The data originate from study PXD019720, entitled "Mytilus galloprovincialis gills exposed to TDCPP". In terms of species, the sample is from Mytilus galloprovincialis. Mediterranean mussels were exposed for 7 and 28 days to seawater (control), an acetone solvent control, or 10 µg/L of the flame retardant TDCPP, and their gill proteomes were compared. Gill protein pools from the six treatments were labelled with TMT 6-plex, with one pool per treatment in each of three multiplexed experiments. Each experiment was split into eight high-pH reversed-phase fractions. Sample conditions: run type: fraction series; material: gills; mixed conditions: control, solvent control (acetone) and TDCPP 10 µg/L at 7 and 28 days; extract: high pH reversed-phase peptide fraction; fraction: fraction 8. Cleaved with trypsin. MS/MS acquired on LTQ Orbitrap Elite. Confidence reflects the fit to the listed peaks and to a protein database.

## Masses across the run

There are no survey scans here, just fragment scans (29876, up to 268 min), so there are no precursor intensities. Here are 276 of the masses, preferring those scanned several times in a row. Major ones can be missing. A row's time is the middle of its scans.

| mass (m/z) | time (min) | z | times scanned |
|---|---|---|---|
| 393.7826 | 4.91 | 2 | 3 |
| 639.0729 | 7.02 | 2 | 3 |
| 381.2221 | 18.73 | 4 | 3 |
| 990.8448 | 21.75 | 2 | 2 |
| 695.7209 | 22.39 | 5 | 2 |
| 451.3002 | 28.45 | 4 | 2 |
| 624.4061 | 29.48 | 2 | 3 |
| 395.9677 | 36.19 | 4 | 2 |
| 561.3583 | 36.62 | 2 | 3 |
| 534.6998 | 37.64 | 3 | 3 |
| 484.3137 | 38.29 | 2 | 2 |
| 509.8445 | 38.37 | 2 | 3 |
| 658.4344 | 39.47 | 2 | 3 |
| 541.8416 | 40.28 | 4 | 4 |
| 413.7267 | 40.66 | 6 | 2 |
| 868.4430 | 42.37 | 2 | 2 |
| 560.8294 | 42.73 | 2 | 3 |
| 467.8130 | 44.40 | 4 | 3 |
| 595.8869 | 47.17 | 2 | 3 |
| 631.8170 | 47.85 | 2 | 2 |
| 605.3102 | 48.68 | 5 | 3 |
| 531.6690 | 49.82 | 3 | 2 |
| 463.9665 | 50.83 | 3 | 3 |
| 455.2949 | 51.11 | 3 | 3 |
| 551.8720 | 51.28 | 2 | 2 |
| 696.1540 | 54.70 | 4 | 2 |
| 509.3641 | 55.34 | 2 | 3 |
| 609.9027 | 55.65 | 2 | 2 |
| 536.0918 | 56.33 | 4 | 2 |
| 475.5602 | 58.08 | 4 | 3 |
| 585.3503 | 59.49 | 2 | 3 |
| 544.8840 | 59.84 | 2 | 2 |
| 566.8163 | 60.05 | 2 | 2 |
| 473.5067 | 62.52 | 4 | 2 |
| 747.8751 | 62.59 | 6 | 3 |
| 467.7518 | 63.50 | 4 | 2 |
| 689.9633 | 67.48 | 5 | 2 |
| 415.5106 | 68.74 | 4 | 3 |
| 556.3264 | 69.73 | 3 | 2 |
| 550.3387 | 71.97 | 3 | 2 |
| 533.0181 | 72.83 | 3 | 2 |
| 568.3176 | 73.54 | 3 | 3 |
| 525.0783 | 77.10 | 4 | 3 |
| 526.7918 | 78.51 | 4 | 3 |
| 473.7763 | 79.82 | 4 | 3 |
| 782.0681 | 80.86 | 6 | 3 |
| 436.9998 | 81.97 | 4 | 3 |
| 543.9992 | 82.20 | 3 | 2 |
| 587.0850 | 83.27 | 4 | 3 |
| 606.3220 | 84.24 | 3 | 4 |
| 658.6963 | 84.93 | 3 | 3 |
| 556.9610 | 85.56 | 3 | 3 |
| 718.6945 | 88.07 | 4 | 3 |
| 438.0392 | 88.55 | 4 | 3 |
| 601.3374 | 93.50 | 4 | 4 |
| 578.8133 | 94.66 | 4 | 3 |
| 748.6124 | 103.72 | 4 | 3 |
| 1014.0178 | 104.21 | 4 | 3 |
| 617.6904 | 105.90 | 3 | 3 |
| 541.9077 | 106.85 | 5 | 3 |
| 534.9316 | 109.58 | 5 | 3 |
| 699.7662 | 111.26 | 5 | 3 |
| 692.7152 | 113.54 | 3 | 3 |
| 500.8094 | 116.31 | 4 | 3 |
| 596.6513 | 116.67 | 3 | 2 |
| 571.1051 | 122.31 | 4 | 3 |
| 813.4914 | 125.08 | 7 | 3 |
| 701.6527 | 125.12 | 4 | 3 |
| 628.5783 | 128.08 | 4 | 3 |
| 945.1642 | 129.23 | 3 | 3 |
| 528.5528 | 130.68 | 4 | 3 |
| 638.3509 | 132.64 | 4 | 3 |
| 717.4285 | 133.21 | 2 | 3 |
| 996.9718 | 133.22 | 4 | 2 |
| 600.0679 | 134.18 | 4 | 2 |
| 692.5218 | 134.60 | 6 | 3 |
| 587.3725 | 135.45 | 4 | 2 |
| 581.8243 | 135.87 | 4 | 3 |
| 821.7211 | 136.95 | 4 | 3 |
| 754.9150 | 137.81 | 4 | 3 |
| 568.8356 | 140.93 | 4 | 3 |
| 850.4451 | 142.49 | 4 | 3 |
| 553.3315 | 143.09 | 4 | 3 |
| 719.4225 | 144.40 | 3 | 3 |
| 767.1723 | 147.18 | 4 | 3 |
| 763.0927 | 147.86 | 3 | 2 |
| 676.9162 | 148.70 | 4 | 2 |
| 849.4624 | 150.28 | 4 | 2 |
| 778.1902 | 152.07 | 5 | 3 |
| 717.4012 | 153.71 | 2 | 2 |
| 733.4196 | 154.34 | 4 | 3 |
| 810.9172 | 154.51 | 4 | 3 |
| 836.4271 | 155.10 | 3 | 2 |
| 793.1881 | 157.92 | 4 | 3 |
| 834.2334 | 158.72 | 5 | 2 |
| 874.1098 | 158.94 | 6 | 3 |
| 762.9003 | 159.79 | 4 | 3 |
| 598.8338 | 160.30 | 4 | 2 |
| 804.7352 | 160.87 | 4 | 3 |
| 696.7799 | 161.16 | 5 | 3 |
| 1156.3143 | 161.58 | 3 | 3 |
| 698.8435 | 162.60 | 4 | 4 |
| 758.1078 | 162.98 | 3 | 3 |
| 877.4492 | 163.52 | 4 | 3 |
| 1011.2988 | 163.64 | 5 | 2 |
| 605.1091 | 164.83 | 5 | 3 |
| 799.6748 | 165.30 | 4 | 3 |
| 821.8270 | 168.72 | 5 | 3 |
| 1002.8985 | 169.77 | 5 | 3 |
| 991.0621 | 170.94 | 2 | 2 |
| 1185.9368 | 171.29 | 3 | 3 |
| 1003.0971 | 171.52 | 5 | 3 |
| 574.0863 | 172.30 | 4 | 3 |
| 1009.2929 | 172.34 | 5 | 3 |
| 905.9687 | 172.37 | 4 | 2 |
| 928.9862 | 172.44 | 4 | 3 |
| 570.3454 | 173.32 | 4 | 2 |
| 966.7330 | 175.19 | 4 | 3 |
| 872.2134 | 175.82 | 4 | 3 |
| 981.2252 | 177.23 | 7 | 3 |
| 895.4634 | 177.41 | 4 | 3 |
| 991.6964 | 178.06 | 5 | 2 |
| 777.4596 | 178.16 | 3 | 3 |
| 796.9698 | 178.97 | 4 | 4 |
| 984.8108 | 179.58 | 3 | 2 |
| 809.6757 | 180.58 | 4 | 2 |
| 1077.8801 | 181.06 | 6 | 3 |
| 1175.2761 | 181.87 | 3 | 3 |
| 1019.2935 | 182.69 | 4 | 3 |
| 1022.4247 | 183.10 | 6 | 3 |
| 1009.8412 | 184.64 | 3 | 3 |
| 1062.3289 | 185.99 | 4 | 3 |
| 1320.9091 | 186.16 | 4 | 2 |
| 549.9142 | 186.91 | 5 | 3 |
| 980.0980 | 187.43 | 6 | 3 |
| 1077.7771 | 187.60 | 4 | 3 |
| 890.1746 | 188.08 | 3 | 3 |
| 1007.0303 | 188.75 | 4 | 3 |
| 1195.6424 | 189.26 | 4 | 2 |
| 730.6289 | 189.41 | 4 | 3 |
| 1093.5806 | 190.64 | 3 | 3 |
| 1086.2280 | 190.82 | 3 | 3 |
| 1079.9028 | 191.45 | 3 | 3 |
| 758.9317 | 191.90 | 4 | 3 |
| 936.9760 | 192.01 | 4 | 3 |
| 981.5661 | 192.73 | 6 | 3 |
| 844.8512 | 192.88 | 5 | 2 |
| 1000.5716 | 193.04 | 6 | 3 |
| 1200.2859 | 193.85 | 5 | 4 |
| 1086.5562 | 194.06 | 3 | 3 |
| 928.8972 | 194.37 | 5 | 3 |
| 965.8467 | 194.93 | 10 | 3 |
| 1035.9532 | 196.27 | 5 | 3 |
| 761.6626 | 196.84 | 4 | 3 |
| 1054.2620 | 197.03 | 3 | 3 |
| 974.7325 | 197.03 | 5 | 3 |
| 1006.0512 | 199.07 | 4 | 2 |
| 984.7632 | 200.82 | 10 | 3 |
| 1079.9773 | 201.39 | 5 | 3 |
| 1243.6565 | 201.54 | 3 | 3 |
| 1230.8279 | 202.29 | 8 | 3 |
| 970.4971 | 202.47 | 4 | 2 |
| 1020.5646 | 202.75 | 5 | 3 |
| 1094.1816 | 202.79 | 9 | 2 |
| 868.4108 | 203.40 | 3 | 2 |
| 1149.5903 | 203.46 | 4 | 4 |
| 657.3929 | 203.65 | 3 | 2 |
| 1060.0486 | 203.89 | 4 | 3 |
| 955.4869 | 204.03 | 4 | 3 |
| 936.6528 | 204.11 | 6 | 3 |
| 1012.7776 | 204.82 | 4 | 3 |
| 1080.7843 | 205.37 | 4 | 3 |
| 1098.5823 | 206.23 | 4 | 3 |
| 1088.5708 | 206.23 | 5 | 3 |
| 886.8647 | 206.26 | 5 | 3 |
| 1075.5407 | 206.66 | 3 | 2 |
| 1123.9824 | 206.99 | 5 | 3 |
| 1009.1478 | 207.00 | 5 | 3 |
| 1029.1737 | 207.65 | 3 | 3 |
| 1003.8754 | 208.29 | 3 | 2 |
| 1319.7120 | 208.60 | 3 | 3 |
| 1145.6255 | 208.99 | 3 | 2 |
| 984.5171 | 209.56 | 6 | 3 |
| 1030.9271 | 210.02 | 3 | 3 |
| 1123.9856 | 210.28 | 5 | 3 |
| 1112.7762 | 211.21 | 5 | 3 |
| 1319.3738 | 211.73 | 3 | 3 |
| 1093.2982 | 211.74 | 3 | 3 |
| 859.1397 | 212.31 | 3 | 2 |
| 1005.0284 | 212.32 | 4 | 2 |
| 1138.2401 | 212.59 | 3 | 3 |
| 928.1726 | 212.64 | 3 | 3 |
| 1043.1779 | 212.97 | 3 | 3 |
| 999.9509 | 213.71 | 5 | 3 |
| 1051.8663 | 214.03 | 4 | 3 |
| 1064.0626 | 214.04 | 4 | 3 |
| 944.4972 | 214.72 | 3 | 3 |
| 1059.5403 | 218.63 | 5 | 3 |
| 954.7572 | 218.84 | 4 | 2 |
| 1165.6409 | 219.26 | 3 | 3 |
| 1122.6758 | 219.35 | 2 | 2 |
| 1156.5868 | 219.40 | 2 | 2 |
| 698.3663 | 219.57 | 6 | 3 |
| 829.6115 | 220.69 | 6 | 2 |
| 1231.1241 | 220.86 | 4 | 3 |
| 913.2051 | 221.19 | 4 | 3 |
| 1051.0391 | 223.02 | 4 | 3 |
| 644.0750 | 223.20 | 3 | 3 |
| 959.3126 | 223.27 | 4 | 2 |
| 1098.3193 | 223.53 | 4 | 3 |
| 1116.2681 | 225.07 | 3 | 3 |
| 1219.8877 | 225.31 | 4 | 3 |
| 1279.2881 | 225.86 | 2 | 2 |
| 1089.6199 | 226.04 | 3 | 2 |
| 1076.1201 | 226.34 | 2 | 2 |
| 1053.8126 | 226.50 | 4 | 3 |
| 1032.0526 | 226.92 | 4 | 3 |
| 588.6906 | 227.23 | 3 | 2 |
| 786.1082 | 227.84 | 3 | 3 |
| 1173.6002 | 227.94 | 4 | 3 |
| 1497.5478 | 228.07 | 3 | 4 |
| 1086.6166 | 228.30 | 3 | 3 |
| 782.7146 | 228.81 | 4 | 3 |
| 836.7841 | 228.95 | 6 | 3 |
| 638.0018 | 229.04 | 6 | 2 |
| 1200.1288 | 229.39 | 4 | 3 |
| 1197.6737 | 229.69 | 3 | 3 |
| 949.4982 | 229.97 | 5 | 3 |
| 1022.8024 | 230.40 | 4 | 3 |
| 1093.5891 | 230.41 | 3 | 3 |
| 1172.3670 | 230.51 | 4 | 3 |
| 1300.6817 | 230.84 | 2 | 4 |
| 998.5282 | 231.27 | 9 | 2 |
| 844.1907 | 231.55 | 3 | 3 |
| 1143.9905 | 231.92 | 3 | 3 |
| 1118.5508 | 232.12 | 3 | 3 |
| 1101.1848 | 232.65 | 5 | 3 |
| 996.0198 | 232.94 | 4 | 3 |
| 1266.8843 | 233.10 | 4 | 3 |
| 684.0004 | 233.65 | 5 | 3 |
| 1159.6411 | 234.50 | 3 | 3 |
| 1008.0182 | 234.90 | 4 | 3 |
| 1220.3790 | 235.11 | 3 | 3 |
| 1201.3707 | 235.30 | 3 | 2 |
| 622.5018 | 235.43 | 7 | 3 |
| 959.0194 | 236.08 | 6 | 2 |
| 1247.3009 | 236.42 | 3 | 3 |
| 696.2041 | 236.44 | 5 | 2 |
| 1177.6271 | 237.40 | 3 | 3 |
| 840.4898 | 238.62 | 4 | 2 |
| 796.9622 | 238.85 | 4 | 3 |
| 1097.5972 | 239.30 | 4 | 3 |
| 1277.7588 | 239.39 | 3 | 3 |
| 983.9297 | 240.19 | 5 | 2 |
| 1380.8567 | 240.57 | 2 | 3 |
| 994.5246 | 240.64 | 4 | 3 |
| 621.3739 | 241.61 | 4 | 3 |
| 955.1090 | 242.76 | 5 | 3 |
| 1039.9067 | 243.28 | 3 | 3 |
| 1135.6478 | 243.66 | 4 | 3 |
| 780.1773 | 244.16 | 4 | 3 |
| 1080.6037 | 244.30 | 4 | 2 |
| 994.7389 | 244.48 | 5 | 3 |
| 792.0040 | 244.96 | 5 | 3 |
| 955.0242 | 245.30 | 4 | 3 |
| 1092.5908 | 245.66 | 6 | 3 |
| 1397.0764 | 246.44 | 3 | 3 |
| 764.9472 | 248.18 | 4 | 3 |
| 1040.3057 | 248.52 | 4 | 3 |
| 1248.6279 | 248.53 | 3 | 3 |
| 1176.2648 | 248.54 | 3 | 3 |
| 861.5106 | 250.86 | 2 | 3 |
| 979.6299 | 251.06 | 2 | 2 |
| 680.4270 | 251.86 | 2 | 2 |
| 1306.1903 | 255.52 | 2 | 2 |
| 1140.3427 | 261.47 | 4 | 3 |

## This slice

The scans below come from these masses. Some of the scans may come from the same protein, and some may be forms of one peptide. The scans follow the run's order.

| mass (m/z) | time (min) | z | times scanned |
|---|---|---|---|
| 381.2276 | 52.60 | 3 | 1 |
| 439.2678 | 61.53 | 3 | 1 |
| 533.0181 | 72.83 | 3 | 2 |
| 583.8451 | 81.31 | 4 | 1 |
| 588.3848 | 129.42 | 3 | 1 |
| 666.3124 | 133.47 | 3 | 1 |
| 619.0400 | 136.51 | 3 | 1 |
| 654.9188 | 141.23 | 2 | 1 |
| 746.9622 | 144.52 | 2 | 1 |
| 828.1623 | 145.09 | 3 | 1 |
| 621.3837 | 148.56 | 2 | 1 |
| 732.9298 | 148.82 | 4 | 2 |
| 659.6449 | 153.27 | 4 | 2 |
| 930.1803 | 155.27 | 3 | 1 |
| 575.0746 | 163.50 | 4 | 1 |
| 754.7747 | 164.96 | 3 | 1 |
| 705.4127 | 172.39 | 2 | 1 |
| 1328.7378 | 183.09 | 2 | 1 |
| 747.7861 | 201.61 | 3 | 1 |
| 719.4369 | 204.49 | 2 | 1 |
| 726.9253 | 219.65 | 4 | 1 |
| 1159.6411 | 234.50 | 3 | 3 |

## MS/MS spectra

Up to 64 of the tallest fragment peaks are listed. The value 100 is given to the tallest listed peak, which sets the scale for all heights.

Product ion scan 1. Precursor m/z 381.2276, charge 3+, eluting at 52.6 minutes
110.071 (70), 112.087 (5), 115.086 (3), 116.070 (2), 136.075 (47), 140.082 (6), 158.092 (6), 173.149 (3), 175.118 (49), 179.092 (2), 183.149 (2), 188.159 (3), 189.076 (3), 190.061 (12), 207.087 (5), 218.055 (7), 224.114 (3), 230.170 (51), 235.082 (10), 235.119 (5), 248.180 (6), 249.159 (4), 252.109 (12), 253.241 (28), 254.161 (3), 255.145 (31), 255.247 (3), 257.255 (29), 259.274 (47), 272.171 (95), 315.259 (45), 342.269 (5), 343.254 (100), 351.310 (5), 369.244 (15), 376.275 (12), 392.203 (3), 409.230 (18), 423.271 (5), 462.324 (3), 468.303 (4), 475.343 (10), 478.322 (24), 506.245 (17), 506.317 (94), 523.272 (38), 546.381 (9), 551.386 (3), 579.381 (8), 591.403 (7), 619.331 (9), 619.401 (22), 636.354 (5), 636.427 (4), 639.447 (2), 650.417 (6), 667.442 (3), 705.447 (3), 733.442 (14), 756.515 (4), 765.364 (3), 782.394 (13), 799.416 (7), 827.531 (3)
Peak assignments: 110.071 (Imm-H), 112.087 (Imm-R-NH3), 136.075 (Imm-Y), 158.092 (y1-NH3), 175.118 (y1), 224.114 (internal NH-CO), 230.170 (cleaved tag), 235.119 (internal HP), 252.109 (internal NH), 254.161 (y2-H2O), 255.145 (y2-NH3), 272.171 (y2), 315.259 (a1), 343.254 (b1), 392.203 (y3-NH3), 409.230 (y3), 478.322 (a2), 506.245 (y4-NH3), 506.317 (b2), 523.272 (y4), 591.403 (a3), 619.331 (y5-NH3), 619.401 (b3), 636.354 (y5), 705.447 (a4), 733.442 (b4), 782.394 (y6-NH3), 799.416 (y6)
Top candidate: (tmt)-IYINHPR
Confidence in the match: very high, 99%

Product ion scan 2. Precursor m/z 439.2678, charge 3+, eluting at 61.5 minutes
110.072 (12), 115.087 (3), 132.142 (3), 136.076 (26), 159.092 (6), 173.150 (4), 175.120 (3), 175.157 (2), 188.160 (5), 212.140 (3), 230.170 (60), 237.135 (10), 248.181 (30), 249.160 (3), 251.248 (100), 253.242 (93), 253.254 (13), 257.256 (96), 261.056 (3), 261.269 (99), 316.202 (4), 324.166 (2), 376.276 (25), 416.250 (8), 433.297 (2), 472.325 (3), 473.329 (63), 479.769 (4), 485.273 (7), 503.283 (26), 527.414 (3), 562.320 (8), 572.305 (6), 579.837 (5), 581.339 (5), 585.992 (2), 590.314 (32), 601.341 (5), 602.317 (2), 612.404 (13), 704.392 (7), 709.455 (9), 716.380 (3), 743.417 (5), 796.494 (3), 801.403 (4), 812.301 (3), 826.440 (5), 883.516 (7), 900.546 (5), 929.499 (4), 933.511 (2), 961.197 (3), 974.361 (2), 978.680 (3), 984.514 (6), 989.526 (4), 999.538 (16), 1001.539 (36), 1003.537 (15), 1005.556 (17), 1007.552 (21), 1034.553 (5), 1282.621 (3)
Peak assignments: 159.092 (Imm-W), 230.170 (cleaved tag), 376.276 (y1), 416.250 (b1), 473.329 (y2), 485.273 (b2-H2O), 503.283 (b2), 562.320 (a3), 572.305 (b3-H2O), 590.314 (b3), 612.404 (y3-NH3), 709.455 (y4-NH3), 796.494 (y5-NH3), 826.440 (b5-NH3), 883.516 (y6-NH3), 900.546 (y6)
Top candidate: (tmt)-WSSPRPK(tmt)
Confidence in the match: moderate, 80%
Also possible: other, very low, 20%

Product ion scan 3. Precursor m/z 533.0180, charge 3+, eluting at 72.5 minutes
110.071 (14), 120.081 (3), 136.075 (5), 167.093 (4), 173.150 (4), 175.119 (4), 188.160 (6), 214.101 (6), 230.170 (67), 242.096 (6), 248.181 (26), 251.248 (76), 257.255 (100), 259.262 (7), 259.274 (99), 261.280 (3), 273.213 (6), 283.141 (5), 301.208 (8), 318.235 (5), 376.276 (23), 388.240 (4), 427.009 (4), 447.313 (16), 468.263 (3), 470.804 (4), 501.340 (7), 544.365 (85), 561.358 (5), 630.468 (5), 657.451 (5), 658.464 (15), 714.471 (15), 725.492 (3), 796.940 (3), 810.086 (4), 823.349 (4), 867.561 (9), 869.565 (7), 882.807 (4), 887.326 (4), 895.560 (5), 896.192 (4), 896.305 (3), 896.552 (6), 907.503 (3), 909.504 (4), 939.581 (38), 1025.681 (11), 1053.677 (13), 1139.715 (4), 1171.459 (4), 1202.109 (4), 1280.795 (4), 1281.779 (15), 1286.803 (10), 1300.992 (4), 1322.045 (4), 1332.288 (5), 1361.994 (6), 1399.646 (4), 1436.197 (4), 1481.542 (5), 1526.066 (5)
Peak assignments: 230.170 (cleaved tag), 273.213 (a1), 283.141 (internal PQG), 301.208 (b1), 376.276 (y1), 447.313 (y2), 470.804 (b5++), 544.365 (y3), 630.468 (a2), 657.451 (y4), 658.464 (b2), 714.471 (y5), 939.581 (y7), 1025.681 (a6), 1053.677 (b6)
Top candidate: (tmt)-AK(tmt)PQGLPAK(tmt)
Confidence in the match: very high, 99%

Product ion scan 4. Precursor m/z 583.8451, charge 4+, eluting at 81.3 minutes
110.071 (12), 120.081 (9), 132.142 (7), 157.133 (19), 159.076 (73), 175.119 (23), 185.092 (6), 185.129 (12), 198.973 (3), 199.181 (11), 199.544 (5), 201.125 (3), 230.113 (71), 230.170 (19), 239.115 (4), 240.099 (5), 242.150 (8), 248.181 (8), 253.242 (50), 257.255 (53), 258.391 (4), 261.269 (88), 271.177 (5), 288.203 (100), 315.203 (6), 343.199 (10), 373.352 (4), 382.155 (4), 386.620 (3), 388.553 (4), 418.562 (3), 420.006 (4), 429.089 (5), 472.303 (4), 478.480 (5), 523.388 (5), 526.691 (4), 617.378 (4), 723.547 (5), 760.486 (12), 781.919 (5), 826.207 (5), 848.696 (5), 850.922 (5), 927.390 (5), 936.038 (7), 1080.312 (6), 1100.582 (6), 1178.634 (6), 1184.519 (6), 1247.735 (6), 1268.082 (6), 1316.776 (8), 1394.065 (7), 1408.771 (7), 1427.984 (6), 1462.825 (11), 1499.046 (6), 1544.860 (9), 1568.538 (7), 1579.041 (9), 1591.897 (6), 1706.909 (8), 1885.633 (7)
Peak assignments: 159.076 (b2), 175.119 (y1), 230.113 (b3), 230.170 (cleaved tag), 271.177 (y2-NH3), 288.203 (y2), 315.203 (a4), 343.199 (b4), 760.486 (y4)
Top candidate: SAALIQQSTTVK(tmt)DK(tmt)DIR
Confidence in the match: high, 90%

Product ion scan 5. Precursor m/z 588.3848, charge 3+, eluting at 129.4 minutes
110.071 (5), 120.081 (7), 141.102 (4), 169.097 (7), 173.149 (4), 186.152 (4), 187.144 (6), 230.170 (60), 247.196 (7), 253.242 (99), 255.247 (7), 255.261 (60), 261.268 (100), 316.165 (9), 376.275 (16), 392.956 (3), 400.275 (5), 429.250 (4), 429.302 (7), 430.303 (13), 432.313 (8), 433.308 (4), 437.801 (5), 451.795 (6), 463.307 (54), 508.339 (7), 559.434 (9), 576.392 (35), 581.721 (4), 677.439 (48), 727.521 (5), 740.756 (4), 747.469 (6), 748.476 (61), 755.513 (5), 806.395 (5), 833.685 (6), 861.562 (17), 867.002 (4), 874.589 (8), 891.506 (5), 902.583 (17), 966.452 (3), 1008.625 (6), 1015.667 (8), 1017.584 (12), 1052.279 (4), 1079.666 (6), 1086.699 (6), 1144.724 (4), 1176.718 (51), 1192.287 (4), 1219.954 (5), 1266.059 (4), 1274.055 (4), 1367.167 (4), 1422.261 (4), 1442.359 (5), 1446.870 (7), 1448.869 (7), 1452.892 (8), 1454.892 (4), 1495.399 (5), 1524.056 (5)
Peak assignments: 120.081 (Imm-F), 230.170 (cleaved tag), 316.165 (internal PAF), 376.275 (y1), 429.250 (internal PAFL), 451.795 (b4++), 463.307 (y2), 508.339 (b5++), 559.434 (a1), 576.392 (y3), 677.439 (y4), 727.521 (a3), 748.476 (y5), 755.513 (b3), 861.562 (y6), 874.589 (a4), 902.583 (b4), 1008.625 (y7), 1015.667 (b5), 1079.666 (y8), 1086.699 (b6), 1176.718 (y9)
Top candidate: (tmt)-K(tmt)PAFLATLSK(tmt)
Confidence in the match: very high, 99%

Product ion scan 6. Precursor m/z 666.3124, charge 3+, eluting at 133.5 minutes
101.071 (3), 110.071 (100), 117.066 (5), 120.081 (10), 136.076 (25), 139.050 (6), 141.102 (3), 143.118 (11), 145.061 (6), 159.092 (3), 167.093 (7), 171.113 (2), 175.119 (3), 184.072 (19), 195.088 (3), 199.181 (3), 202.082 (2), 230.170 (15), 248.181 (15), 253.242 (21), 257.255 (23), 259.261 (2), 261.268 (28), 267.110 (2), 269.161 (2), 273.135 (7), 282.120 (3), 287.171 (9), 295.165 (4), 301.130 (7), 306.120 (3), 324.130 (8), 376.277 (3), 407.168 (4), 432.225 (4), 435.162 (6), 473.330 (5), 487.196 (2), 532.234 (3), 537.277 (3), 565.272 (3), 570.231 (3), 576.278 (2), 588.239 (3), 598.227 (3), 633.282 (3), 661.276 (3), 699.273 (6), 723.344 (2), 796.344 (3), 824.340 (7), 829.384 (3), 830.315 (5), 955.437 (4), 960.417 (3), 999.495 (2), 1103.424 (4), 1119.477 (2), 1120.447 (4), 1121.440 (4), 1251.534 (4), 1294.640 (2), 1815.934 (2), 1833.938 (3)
Peak assignments: 101.071 (Imm-Q), 110.071 (Imm-H), 117.066 (a2), 120.081 (Imm-F), 136.076 (Imm-Y), 145.061 (b2), 184.072 (b3-H2O), 202.082 (b3), 282.120 (internal SGH), 295.165 (y2), 306.120 (internal GEH-H2O), 324.130 (internal GEH), 432.225 (y3), 487.196 (internal GEHY), 576.278 (y5), 723.344 (y6), 955.437 (y8)
Top candidate: GSGLLQGEHYTMFSGHYI
Confidence in the match: high, 85%
Also possible: other, very low, 15%

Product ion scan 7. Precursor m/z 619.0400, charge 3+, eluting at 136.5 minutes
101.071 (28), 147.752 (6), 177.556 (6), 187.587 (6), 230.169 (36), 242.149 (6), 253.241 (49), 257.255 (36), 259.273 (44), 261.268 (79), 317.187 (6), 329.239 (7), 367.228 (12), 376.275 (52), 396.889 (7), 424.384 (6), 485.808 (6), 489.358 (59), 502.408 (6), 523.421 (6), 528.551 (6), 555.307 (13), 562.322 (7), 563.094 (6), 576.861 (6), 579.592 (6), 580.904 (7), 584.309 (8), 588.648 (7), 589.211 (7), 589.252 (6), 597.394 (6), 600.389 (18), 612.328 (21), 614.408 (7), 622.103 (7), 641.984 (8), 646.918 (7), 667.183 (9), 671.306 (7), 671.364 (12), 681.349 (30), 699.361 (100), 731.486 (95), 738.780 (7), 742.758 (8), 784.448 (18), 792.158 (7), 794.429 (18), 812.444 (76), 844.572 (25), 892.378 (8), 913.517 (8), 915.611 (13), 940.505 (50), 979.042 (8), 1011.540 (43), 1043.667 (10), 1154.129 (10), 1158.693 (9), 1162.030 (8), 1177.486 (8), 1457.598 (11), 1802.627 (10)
Peak assignments: 101.071 (Imm-Q), 230.169 (cleaved tag), 242.149 (internal LQ), 367.228 (b1), 376.275 (y1), 489.358 (y2), 555.307 (b3), 600.389 (y3-H2O), 612.328 (b4), 671.364 (a5), 681.349 (b5-H2O), 699.361 (b5), 731.486 (y4), 784.448 (a6), 794.429 (b6-H2O), 812.444 (b6), 844.572 (y5), 915.611 (y6), 940.505 (b7), 1011.540 (b8), 1043.667 (y7)
Top candidate: (tmt)-HTSGSLQAILELK(tmt)
Confidence in the match: very high, 99%

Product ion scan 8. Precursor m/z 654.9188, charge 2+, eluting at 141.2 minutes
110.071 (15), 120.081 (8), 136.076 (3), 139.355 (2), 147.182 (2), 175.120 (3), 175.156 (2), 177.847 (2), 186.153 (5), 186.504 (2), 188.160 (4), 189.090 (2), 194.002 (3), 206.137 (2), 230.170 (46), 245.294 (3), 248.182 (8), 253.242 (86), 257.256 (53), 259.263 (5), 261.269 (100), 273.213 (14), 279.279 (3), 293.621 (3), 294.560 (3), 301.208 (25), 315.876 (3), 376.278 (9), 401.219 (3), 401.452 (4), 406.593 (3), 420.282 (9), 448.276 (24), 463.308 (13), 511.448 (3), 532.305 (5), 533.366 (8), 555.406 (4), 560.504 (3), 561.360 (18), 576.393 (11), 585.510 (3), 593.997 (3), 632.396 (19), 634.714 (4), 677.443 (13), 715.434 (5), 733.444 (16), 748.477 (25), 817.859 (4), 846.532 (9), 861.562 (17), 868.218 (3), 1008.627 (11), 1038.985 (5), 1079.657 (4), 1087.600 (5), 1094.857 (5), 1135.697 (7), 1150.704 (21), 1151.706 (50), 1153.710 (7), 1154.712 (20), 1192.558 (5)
Compared with scan 5, the neutral mass is about 454.31 Da lighter. Shared peaks include scan 5's y1, y2, y3, y4, y5, y6 and y7. Shifted by that mass: that scan's b3 to 301.208 (b1 here), b4 to 448.276 (b2 here), b5 to 561.360 (b3 here), b6 to 632.396 (b4 here).
Peak assignments: 120.081 (Imm-F), 230.170 (cleaved tag), 273.213 (a1), 301.208 (b1), 376.278 (y1), 420.282 (a2), 448.276 (b2), 463.308 (y2), 533.366 (a3), 561.360 (b3), 576.393 (y3), 632.396 (b4), 677.443 (y4), 715.434 (b5-H2O), 733.444 (b5), 748.477 (y5), 846.532 (b6), 861.562 (y6), 1008.627 (y7)
Top candidate: (tmt)-AFLATLSK(tmt)
Confidence in the match: very high, 99%

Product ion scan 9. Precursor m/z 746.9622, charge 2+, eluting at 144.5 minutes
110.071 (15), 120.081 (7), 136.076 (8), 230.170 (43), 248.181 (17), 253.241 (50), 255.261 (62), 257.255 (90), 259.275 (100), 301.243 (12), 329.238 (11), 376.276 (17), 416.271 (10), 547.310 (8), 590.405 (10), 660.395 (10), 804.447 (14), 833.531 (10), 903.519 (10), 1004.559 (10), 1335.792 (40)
Peak assignments: 230.170 (cleaved tag), 301.243 (a1), 329.238 (b1), 376.276 (y1), 416.271 (b2), 547.310 (b3), 590.405 (y3), 660.395 (b4), 804.447 (b6), 833.531 (y6), 903.519 (b7), 1004.559 (b8)
Top candidate: (tmt)-VSMLSGVTIK(tmt)
Confidence in the match: very high, 99%

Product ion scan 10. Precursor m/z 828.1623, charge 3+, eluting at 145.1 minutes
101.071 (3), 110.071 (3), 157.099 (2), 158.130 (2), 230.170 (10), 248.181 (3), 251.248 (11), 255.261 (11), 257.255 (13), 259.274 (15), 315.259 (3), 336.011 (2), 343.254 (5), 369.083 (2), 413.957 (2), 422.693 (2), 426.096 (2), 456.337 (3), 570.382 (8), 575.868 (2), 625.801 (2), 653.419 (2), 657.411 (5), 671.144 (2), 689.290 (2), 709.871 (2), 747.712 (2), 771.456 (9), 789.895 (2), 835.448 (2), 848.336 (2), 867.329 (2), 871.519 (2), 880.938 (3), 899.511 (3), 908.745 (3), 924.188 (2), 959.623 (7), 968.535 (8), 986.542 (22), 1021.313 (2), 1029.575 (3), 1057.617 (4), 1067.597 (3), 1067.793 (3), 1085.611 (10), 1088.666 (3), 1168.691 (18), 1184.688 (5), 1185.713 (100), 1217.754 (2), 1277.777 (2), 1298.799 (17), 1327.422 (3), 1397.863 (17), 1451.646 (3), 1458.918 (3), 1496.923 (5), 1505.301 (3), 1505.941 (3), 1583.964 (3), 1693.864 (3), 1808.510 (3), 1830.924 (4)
Peak assignments: 101.071 (Imm-Q), 230.170 (cleaved tag), 315.259 (a1), 343.254 (b1), 456.337 (b2), 570.382 (b3), 657.411 (b4), 771.456 (b5), 871.519 (a6), 899.511 (b6), 959.623 (y7), 968.535 (b7-H2O), 986.542 (b7), 1057.617 (a8), 1067.597 (b8-H2O), 1085.611 (b8), 1088.666 (y8), 1168.691 (y9-NH3), 1184.688 (b9), 1185.713 (y9), 1298.799 (y10), 1397.863 (y11), 1496.923 (y12), 1583.964 (y13)
Top candidate: (tmt)-ILNSNQSVVIPEGLTGK(tmt)VR
Confidence in the match: very high, 99%

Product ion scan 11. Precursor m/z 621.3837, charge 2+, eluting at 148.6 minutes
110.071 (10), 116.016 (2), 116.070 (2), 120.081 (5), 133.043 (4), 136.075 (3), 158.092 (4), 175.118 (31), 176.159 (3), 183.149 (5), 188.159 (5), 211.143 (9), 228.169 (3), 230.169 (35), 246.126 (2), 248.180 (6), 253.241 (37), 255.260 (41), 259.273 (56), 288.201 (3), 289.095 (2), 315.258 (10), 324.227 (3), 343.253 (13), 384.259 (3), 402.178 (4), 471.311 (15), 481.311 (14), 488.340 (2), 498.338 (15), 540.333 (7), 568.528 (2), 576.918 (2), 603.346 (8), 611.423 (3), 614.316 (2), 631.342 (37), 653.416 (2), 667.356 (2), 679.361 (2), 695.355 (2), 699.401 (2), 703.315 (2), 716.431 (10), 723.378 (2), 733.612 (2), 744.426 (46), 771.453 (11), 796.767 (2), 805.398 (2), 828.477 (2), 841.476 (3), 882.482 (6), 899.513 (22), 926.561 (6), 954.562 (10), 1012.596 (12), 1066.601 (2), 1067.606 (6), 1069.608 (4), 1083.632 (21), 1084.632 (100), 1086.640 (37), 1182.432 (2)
Peak assignments: 133.043 (Imm-C(cam)), 158.092 (y1-NH3), 175.118 (y1), 230.169 (cleaved tag), 288.201 (y2), 315.258 (a1), 324.227 (internal LPL), 343.253 (b1), 384.259 (y3-NH3), 402.178 (internal QC(cam)L), 471.311 (b2), 481.311 (y4-NH3), 498.338 (y4), 603.346 (a3), 611.423 (y5), 614.316 (b3-NH3), 631.342 (b3), 716.431 (a4), 744.426 (b4), 771.453 (y6), 841.476 (b5), 882.482 (y7-NH3), 899.513 (y7), 954.562 (b6)
Top candidate: (tmt)-LQC(cam)LPLLR
Confidence in the match: very high, 99%

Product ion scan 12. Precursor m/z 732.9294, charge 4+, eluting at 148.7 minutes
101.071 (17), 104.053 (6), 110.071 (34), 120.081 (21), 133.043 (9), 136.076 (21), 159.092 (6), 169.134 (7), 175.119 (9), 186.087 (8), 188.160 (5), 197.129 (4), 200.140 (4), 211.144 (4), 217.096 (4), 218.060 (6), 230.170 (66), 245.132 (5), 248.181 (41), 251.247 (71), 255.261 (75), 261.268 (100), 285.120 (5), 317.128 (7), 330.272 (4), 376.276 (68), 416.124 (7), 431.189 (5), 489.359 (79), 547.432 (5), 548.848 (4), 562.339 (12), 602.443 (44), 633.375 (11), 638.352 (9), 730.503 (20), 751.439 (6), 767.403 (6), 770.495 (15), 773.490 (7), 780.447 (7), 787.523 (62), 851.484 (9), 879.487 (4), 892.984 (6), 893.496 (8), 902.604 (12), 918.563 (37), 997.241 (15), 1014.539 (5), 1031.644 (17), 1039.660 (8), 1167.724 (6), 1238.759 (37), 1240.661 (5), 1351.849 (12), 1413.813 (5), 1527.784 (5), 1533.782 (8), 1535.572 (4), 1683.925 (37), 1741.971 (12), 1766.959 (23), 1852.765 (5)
Peak assignments: 101.071 (Imm-Q), 104.053 (Imm-M), 110.071 (Imm-H), 133.043 (Imm-C(cam)), 186.087 (internal GQ), 218.060 (internal C(cam)G), 230.170 (cleaved tag), 245.132 (internal LM), 317.128 (internal MGQ), 376.276 (y1), 489.359 (y2), 548.848 (b6++), 602.443 (y3), 730.503 (y4), 770.495 (y5-NH3), 787.523 (y5), 892.984 (b13++), 902.604 (b4), 918.563 (y6), 1031.644 (y7), 1039.660 (b5), 1167.724 (b7), 1238.759 (b8), 1351.849 (b9), 1683.925 (b12), 1766.959 (b13-H2O)
Top candidate: (tmt)-K(tmt)TTLHGAAIC(cam)GDTILMGQLLK(tmt)
Confidence in the match: very high, 99%

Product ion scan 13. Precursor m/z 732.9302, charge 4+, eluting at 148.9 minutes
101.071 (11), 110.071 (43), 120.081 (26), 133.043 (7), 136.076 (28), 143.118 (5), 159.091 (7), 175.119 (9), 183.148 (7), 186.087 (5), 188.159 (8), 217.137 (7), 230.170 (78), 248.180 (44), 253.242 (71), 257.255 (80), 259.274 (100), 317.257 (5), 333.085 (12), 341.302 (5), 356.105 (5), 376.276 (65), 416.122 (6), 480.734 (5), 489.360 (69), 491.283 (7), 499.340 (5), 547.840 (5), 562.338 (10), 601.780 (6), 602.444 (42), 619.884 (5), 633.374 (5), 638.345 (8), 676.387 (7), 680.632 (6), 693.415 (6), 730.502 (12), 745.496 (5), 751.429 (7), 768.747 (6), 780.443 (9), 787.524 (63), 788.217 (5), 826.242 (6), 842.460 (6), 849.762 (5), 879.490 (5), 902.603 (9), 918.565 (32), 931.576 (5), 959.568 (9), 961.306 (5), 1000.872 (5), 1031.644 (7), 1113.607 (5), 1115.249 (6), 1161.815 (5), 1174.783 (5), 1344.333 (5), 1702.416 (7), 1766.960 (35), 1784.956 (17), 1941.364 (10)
The same precursor as scan 12 and at about the same time. Shared peaks include scan 12's b4, y1, y2, y3, y4, y5, y6 and y7.
Peak assignments: 101.071 (Imm-Q), 110.071 (Imm-H), 133.043 (Imm-C(cam)), 230.170 (cleaved tag), 333.085 (internal C(cam)GD), 376.276 (y1), 489.360 (y2), 602.444 (y3), 619.884 (b8++), 730.502 (y4), 787.524 (y5), 842.460 (b12++), 902.603 (b4), 918.565 (y6), 1031.644 (y7), 1766.960 (b13-H2O), 1784.956 (b13)
Top candidate: (tmt)-K(tmt)TTLHGAAIC(cam)GDTILMGQLLK(tmt)
Confidence in the match: very high, 99%

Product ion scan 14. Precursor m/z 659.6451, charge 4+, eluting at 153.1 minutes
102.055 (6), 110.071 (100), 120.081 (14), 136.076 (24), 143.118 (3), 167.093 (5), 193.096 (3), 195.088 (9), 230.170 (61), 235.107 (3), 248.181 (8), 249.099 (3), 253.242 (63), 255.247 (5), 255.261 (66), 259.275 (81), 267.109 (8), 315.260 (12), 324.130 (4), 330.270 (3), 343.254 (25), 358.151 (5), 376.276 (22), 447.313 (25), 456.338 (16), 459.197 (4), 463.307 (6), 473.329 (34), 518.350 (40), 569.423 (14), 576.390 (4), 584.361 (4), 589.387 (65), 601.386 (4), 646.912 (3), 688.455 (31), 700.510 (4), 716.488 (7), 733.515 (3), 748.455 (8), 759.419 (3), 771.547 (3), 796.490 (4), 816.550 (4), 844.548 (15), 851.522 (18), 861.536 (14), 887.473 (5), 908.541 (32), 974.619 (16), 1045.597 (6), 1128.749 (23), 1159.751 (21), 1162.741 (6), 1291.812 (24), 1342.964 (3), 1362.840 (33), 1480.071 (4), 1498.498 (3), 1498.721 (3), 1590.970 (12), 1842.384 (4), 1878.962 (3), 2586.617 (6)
Peak assignments: 102.055 (Imm-E), 110.071 (Imm-H), 120.081 (Imm-F), 136.076 (Imm-Y), 167.093 (internal HG-CO), 195.088 (internal HG), 230.170 (cleaved tag), 235.107 (internal YA), 249.099 (internal EH-H2O), 267.109 (internal EH), 315.260 (a1), 324.130 (internal EHG), 343.254 (b1), 358.151 (internal HGY), 376.276 (y1), 447.313 (y2), 518.350 (y3), 589.387 (y4), 688.455 (y5), 700.510 (b2), 771.547 (b3), 851.522 (y6), 908.541 (y7), 1045.597 (y8), 1128.749 (b6), 1291.812 (b7), 1362.840 (b8), 1590.970 (b10)
Top candidate: (tmt)-IK(tmt)APLFYAVEHGYVAAAK(tmt)
Confidence in the match: very high, 99%

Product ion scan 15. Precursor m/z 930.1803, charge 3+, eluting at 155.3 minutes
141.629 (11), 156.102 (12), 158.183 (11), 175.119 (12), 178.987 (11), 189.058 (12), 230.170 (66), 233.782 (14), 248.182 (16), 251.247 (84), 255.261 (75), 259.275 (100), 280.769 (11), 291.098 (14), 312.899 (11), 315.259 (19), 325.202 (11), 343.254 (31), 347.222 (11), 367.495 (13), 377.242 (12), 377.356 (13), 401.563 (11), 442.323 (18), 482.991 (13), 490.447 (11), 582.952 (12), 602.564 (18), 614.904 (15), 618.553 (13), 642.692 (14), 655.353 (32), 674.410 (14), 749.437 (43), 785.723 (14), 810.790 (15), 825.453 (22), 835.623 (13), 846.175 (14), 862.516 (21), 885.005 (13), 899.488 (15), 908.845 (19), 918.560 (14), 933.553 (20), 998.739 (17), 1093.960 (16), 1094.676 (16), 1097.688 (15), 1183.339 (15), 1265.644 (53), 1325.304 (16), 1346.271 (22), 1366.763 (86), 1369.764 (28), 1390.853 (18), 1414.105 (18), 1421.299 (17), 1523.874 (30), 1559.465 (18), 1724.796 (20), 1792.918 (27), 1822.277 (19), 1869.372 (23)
Peak assignments: 175.119 (y1), 230.170 (cleaved tag), 315.259 (a1), 343.254 (b1), 442.323 (b2), 655.353 (y7), 674.410 (b4-H2O), 749.437 (b5), 825.453 (y9), 862.516 (b6), 933.553 (b7), 1265.644 (b10), 1523.874 (y13)
Top candidate: (tmt)-LVSYGIAGC(cam)DPK(tmt)IMGIGPAPASR
Confidence in the match: high, 90%

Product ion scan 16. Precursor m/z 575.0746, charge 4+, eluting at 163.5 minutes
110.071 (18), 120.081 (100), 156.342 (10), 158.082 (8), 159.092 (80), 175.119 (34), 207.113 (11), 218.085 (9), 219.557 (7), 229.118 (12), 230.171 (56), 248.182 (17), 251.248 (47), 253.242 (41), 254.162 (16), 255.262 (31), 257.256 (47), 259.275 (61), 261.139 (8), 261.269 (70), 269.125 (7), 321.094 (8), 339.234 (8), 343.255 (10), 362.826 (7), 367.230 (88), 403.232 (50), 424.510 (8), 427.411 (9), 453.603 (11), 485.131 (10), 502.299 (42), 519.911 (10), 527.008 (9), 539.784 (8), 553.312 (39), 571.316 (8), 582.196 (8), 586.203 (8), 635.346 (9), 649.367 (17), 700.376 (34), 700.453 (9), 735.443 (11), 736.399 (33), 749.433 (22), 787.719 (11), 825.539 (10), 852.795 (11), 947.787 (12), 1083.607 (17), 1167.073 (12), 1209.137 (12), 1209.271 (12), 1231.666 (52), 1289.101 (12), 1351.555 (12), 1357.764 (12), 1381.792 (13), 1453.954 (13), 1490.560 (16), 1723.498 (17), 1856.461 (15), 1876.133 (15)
Peak assignments: 110.071 (Imm-H), 120.081 (Imm-F), 159.092 (Imm-W), 175.119 (y1), 229.118 (internal ID), 230.171 (cleaved tag), 254.162 (internal PR), 339.234 (a1), 367.230 (b1), 403.232 (y3), 502.299 (y4), 553.312 (b2), 649.367 (y5), 700.376 (b3), 736.399 (y6), 1231.666 (y11)
Top candidate: (tmt)-HWFIPRPGIIDSFVVER
Confidence in the match: very high, 99%

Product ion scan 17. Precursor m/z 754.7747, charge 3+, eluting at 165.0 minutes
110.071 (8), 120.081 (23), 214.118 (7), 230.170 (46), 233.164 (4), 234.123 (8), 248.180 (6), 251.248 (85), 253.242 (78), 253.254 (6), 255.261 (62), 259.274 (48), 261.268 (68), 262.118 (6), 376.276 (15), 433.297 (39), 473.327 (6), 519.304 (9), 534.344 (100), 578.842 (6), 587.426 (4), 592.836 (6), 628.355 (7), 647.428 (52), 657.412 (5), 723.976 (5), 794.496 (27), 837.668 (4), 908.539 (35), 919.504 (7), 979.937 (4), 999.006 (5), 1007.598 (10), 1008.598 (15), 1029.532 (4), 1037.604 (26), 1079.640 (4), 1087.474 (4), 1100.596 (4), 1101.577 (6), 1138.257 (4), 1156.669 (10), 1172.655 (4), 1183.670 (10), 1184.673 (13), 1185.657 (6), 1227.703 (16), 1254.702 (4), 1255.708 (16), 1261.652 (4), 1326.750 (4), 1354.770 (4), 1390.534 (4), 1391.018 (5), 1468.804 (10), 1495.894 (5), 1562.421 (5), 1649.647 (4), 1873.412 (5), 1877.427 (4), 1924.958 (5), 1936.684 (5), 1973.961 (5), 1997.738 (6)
Peak assignments: 120.081 (Imm-F), 230.170 (cleaved tag), 376.276 (y1), 433.297 (y2), 519.304 (b5++), 534.344 (y3), 587.426 (b1), 592.836 (b6++), 628.355 (b7++), 647.428 (y4), 794.496 (y5), 908.539 (y6), 1007.598 (y7), 1037.604 (b5), 1156.669 (a6), 1184.673 (b6), 1255.708 (b7), 1354.770 (b8), 1468.804 (b9)
Top candidate: (tmt)-K(tmt)GTYEFAVNFITGK(tmt)
Confidence in the match: very high, 99%

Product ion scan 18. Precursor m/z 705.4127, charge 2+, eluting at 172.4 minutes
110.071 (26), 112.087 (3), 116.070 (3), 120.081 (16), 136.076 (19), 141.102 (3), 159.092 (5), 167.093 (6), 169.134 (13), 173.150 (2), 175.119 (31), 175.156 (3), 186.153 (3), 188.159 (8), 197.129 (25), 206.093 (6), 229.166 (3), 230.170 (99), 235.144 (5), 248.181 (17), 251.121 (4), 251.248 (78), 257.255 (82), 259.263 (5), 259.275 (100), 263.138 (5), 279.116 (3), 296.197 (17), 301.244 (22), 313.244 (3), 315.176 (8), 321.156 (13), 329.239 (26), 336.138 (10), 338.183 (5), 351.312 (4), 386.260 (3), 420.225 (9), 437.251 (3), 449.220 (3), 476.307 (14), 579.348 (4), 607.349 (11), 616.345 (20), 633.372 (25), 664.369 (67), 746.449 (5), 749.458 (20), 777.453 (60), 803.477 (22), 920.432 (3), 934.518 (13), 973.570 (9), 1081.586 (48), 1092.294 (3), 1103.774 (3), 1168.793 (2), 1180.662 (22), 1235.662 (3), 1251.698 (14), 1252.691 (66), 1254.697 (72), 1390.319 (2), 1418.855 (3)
Peak assignments: 112.087 (Imm-R-NH3), 120.081 (Imm-F), 136.076 (Imm-Y), 175.119 (y1), 230.170 (cleaved tag), 296.197 (internal PVV), 301.244 (a1), 321.156 (y2-NH3), 329.239 (b1), 336.138 (internal FMG), 338.183 (y2), 420.225 (y3-NH3), 437.251 (y3), 449.220 (internal FMGI), 476.307 (b2), 579.348 (a3), 607.349 (b3), 616.345 (y5-NH3), 633.372 (y5), 664.369 (b4), 746.449 (y6), 749.458 (a5), 777.453 (b5), 803.477 (y7), 934.518 (y8), 973.570 (b7), 1081.586 (y9)
Top candidate: (tmt)-VFMGIPVVYR
Confidence in the match: very high, 99%

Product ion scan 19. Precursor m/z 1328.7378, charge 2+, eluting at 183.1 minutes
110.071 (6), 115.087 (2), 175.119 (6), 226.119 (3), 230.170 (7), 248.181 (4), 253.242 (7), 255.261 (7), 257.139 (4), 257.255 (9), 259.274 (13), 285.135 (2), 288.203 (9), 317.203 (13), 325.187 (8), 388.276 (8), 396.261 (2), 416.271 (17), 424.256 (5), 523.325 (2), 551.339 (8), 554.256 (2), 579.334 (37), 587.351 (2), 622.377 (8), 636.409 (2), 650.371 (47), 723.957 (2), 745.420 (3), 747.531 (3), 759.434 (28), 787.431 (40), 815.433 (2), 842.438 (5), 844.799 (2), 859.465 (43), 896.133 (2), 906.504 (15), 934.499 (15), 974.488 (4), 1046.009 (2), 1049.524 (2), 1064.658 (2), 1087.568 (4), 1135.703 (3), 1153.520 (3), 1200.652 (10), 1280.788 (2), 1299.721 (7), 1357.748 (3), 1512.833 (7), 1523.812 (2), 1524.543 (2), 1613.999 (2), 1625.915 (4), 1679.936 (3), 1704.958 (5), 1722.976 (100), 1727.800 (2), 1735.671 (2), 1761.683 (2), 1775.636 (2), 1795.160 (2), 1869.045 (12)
Peak assignments: 110.071 (Imm-H), 175.119 (y1), 230.170 (cleaved tag), 257.139 (internal HF-CO), 285.135 (internal HF), 288.203 (y2), 317.203 (b1), 325.187 (internal PIN), 388.276 (a2), 416.271 (b2), 424.256 (internal PINV), 523.325 (internal PINVV), 551.339 (a3), 579.334 (b3), 587.351 (y5), 622.377 (a4), 636.409 (internal PINVVL), 650.371 (b4), 745.420 (y7), 759.434 (a5), 787.431 (b5), 842.438 (y8-NH3), 859.465 (y8), 906.504 (a6), 934.499 (b6), 974.488 (y9), 1087.568 (y10), 1200.652 (y11), 1299.721 (y12), 1357.748 (b10), 1512.833 (y14), 1625.915 (y15), 1704.958 (y16-H2O), 1722.976 (y16)
Top candidate: (tmt)-SVYAHFPINVVLLDNGTAVEIR
Confidence in the match: very high, 99%

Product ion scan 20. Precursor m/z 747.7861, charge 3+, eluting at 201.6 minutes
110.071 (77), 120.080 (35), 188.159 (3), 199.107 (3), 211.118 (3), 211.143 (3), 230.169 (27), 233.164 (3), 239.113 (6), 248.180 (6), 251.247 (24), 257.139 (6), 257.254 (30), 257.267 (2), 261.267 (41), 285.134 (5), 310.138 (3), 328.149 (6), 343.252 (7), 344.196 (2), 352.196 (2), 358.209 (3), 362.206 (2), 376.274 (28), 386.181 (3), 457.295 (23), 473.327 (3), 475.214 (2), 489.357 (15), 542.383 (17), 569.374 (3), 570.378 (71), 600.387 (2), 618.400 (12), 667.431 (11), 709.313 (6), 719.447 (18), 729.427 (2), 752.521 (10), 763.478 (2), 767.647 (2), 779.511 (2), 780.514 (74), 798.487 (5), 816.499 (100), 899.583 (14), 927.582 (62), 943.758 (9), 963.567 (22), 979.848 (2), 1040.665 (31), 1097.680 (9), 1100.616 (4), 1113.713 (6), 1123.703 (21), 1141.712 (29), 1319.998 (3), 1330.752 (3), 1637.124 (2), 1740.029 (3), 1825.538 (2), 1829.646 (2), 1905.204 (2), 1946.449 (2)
Peak assignments: 110.071 (Imm-H), 120.080 (Imm-F), 199.107 (internal PT), 211.118 (internal TH-CO), 211.143 (internal LP), 230.169 (cleaved tag), 239.113 (internal TH), 257.139 (internal HF-CO), 285.134 (internal HF), 310.138 (internal PTE-H2O), 328.149 (internal PTE), 343.252 (b1), 344.196 (internal FLT-H2O), 352.196 (internal LTH), 358.209 (internal PIF), 362.206 (internal FLT), 376.274 (y1), 386.181 (internal THF), 457.295 (b2), 475.214 (internal FPTE), 489.357 (y2), 542.383 (a3), 570.378 (b3), 600.387 (y3-H2O), 618.400 (y3), 667.431 (b4), 719.447 (y4), 752.521 (a5), 780.514 (b5), 798.487 (y5-H2O), 816.499 (y5), 899.583 (a6), 927.582 (b6), 963.567 (y6), 1040.665 (b7), 1100.616 (y7), 1113.713 (a8), 1123.703 (b8-H2O), 1141.712 (b8)
Top candidate: (tmt)-INLPIFLTHFPTEIK(tmt)
Confidence in the match: very high, 99%

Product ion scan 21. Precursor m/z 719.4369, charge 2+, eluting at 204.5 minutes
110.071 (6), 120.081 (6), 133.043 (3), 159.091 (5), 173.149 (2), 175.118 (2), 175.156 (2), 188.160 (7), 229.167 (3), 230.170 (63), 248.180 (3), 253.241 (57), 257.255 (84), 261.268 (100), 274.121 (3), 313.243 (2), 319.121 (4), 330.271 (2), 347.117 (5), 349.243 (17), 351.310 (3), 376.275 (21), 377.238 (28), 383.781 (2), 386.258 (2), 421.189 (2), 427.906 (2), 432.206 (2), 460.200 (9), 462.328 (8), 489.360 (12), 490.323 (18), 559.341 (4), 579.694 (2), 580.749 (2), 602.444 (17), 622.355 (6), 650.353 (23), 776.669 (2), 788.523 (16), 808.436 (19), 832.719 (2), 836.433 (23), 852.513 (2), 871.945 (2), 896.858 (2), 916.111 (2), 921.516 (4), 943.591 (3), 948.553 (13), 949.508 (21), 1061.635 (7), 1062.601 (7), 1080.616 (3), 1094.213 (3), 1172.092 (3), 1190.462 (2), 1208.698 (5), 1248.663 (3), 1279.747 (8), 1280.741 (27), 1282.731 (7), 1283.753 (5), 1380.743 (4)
Peak assignments: 120.081 (Imm-F), 133.043 (Imm-C(cam)), 159.091 (Imm-W), 230.170 (cleaved tag), 349.243 (a1), 376.275 (y1), 377.238 (b1), 460.200 (internal IC(cam)W), 462.328 (a2), 489.360 (y2), 490.323 (b2), 602.444 (y3), 622.355 (a3), 650.353 (b3), 788.523 (y4), 808.436 (a4), 836.433 (b4), 921.516 (a5), 948.553 (y5), 949.508 (b5), 1061.635 (y6), 1062.601 (b6)
Top candidate: (tmt)-FIC(cam)WLLK(tmt)
Confidence in the match: very high, 99%

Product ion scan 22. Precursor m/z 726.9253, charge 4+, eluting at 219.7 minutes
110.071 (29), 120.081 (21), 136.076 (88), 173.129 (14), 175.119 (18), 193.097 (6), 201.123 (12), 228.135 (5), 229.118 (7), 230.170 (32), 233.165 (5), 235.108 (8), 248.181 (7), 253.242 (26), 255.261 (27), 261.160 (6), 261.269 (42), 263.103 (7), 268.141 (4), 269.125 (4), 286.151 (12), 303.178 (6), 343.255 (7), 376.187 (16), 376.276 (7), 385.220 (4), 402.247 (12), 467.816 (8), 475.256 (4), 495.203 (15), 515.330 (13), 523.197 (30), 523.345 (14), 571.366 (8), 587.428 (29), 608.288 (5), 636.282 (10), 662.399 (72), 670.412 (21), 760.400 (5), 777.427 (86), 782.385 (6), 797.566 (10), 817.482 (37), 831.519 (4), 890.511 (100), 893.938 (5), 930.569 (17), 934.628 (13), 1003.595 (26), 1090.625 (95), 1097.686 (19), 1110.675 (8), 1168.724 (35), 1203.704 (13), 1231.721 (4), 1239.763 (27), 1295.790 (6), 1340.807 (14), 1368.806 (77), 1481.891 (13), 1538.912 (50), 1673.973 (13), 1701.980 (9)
Peak assignments: 110.071 (Imm-H), 120.081 (Imm-F), 136.076 (Imm-Y), 173.129 (internal IS-CO), 175.119 (y1), 201.123 (internal IS), 228.135 (internal VQ), 229.118 (internal ID), 230.170 (cleaved tag), 233.165 (internal FL-CO), 235.108 (internal YA), 261.160 (internal FL), 263.103 (internal DF), 286.151 (y2-NH3), 303.178 (y2), 376.187 (internal IDF), 385.220 (y3-NH3), 402.247 (y3), 467.816 (b4++), 475.256 (internal DFLV), 515.330 (y4), 587.428 (b1), 662.399 (y5), 760.400 (y6-NH3), 777.427 (y6), 797.566 (b3), 890.511 (y7), 934.628 (b4), 1003.595 (y8), 1090.625 (y9), 1097.686 (b5), 1168.724 (b6), 1203.704 (y10), 1239.763 (b7), 1340.807 (a8), 1368.806 (b8), 1481.891 (b9), 1538.912 (b10), 1673.973 (a11), 1701.980 (b11)
Top candidate: (tmt)-K(tmt)PLHYAAELGYISIIDFLVQR
Confidence in the match: very high, 99%

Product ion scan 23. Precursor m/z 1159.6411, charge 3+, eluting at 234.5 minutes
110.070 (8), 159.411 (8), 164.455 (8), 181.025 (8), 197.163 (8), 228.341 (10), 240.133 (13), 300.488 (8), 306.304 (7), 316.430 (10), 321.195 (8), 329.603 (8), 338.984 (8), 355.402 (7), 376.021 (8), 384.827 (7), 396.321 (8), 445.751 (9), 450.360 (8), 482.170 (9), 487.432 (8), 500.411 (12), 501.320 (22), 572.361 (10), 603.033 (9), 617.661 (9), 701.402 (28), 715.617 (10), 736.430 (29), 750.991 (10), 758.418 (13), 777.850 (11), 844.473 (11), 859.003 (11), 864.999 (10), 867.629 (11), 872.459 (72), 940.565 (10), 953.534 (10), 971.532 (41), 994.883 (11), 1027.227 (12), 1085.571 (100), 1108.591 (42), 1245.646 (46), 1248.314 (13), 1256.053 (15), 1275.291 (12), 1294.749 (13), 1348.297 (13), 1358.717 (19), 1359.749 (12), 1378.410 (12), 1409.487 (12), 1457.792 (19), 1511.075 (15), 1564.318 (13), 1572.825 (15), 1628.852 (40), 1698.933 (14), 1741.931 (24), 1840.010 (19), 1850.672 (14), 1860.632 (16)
Peak assignments: 110.070 (Imm-H), 240.133 (internal PAA), 501.320 (b3), 572.361 (b4), 701.402 (b5), 736.430 (y6), 758.418 (b6), 872.459 (b7), 953.534 (b8-H2O), 971.532 (b8), 1085.571 (b9), 1108.591 (y10), 1245.646 (y11), 1358.717 (y12), 1457.792 (y13), 1628.852 (y15), 1741.931 (y16)
Top candidate: (tmt)-SALAEGNVNPAAVGGVVIGNVLHSAVDTIYIAR
Confidence in the match: high, 90%

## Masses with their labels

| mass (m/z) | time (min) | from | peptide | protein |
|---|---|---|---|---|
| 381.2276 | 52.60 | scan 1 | (tmt)-IYINHPR | MgC1q11 |
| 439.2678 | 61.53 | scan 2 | (tmt)-WSSPRPK(tmt) (uncertain) | Uncharacterized protein (A0A8B6FD06), if the peptide is right |
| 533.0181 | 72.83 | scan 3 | (tmt)-AK(tmt)PQGLPAK(tmt) | Allograft inflammatory factor 1 (A0A8B6C981) |
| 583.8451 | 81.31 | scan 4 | SAALIQQSTTVK(tmt)DK(tmt)DIR | Large ribosomal subunit protein uL6 (A0A8B6D5A0) |
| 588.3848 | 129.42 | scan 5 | (tmt)-K(tmt)PAFLATLSK(tmt) | MgC1q11 |
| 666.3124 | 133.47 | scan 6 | GSGLLQGEHYTMFSGHYI | MgC1q11 |
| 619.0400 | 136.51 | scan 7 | (tmt)-HTSGSLQAILELK(tmt) | MgC1q11 |
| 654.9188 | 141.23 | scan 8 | (tmt)-AFLATLSK(tmt) | MgC1q11 |
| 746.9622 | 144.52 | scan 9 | (tmt)-VSMLSGVTIK(tmt) | Large ribosomal subunit protein uL6 (A0A8B6D5A0) |
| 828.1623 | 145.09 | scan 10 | (tmt)-ILNSNQSVVIPEGLTGK(tmt)VR | Large ribosomal subunit protein uL6 (A0A8B6D5A0) |
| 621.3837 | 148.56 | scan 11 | (tmt)-LQC(cam)LPLLR | Leucine-rich repeat-containing protein 23 (A0A8B6G4H2) |
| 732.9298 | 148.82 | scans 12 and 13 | (tmt)-K(tmt)TTLHGAAIC(cam)GDTILMGQLLK(tmt) | Uncharacterized protein (A0A8B6FD06) |
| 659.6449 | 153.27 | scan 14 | (tmt)-IK(tmt)APLFYAVEHGYVAAAK(tmt) | Uncharacterized protein (A0A8B6FD06) |
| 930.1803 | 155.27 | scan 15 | (tmt)-LVSYGIAGC(cam)DPK(tmt)IMGIGPAPASR | Acetyl-CoA acyltransferase 2 (A0A8B6C5G7) |
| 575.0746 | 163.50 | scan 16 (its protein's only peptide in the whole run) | (tmt)-HWFIPRPGIIDSFVVER | glycylpeptide N-tetradecanoyltransferase (A0A8B6H4W7) (rests on one peptide) |
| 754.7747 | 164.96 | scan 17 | (tmt)-K(tmt)GTYEFAVNFITGK(tmt) | MgC1q11 |
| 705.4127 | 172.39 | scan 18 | (tmt)-VFMGIPVVYR | Uncharacterized protein (A0A8B6FD06) |
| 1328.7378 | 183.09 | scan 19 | (tmt)-SVYAHFPINVVLLDNGTAVEIR | Large ribosomal subunit protein uL6 (A0A8B6D5A0) |
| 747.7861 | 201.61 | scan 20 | (tmt)-INLPIFLTHFPTEIK(tmt) | asparagine--tRNA ligase (A0A8B6FKR8) |
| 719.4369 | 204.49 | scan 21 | (tmt)-FIC(cam)WLLK(tmt) | asparagine--tRNA ligase (A0A8B6FKR8) |
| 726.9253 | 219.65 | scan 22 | (tmt)-K(tmt)PLHYAAELGYISIIDFLVQR | Uncharacterized protein (A0A8B6FD06) |
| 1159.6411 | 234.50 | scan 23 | (tmt)-SALAEGNVNPAAVGGVVIGNVLHSAVDTIYIAR | Acetyl-CoA acyltransferase 2 (A0A8B6C5G7) |

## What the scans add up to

- Scans 1, 5, 6, 7, 8 and 17: 6 peptides of Putative C1q domain containing protein MgC1q11 (MgC1q11, F0V448). These scans cover residues 55-64, 99-112, 138-150 and 155-179 of its 179 residues.
- Scans 4, 9, 10 and 19: 4 peptides of Large ribosomal subunit protein uL6 (MGAL_10B005528, A0A8B6D5A0). These scans cover residues 36-54, 125-146, 157-166 and 187-203 of its 218 residues.
- Scans 12, 13, 14, 18 and 22: 4 peptides of Uncharacterized protein (MGAL_10B005399, A0A8B6FD06). These scans cover residues 135-155, 200-217, 301-321 and 565-574 of its 596 residues. Scan 2 may belong here too.
- Scans 15 and 23: 2 peptides of Acetyl-CoA acyltransferase 2 (MGAL_10B023465, A0A8B6C5G7). These scans cover residues 42-74 and 282-304 of its 424 residues.
- Scans 20 and 21: 2 peptides of asparagine--tRNA ligase (MGAL_10B090850, A0A8B6FKR8). These scans cover residues 209-223 and 301-307 of its 326 residues.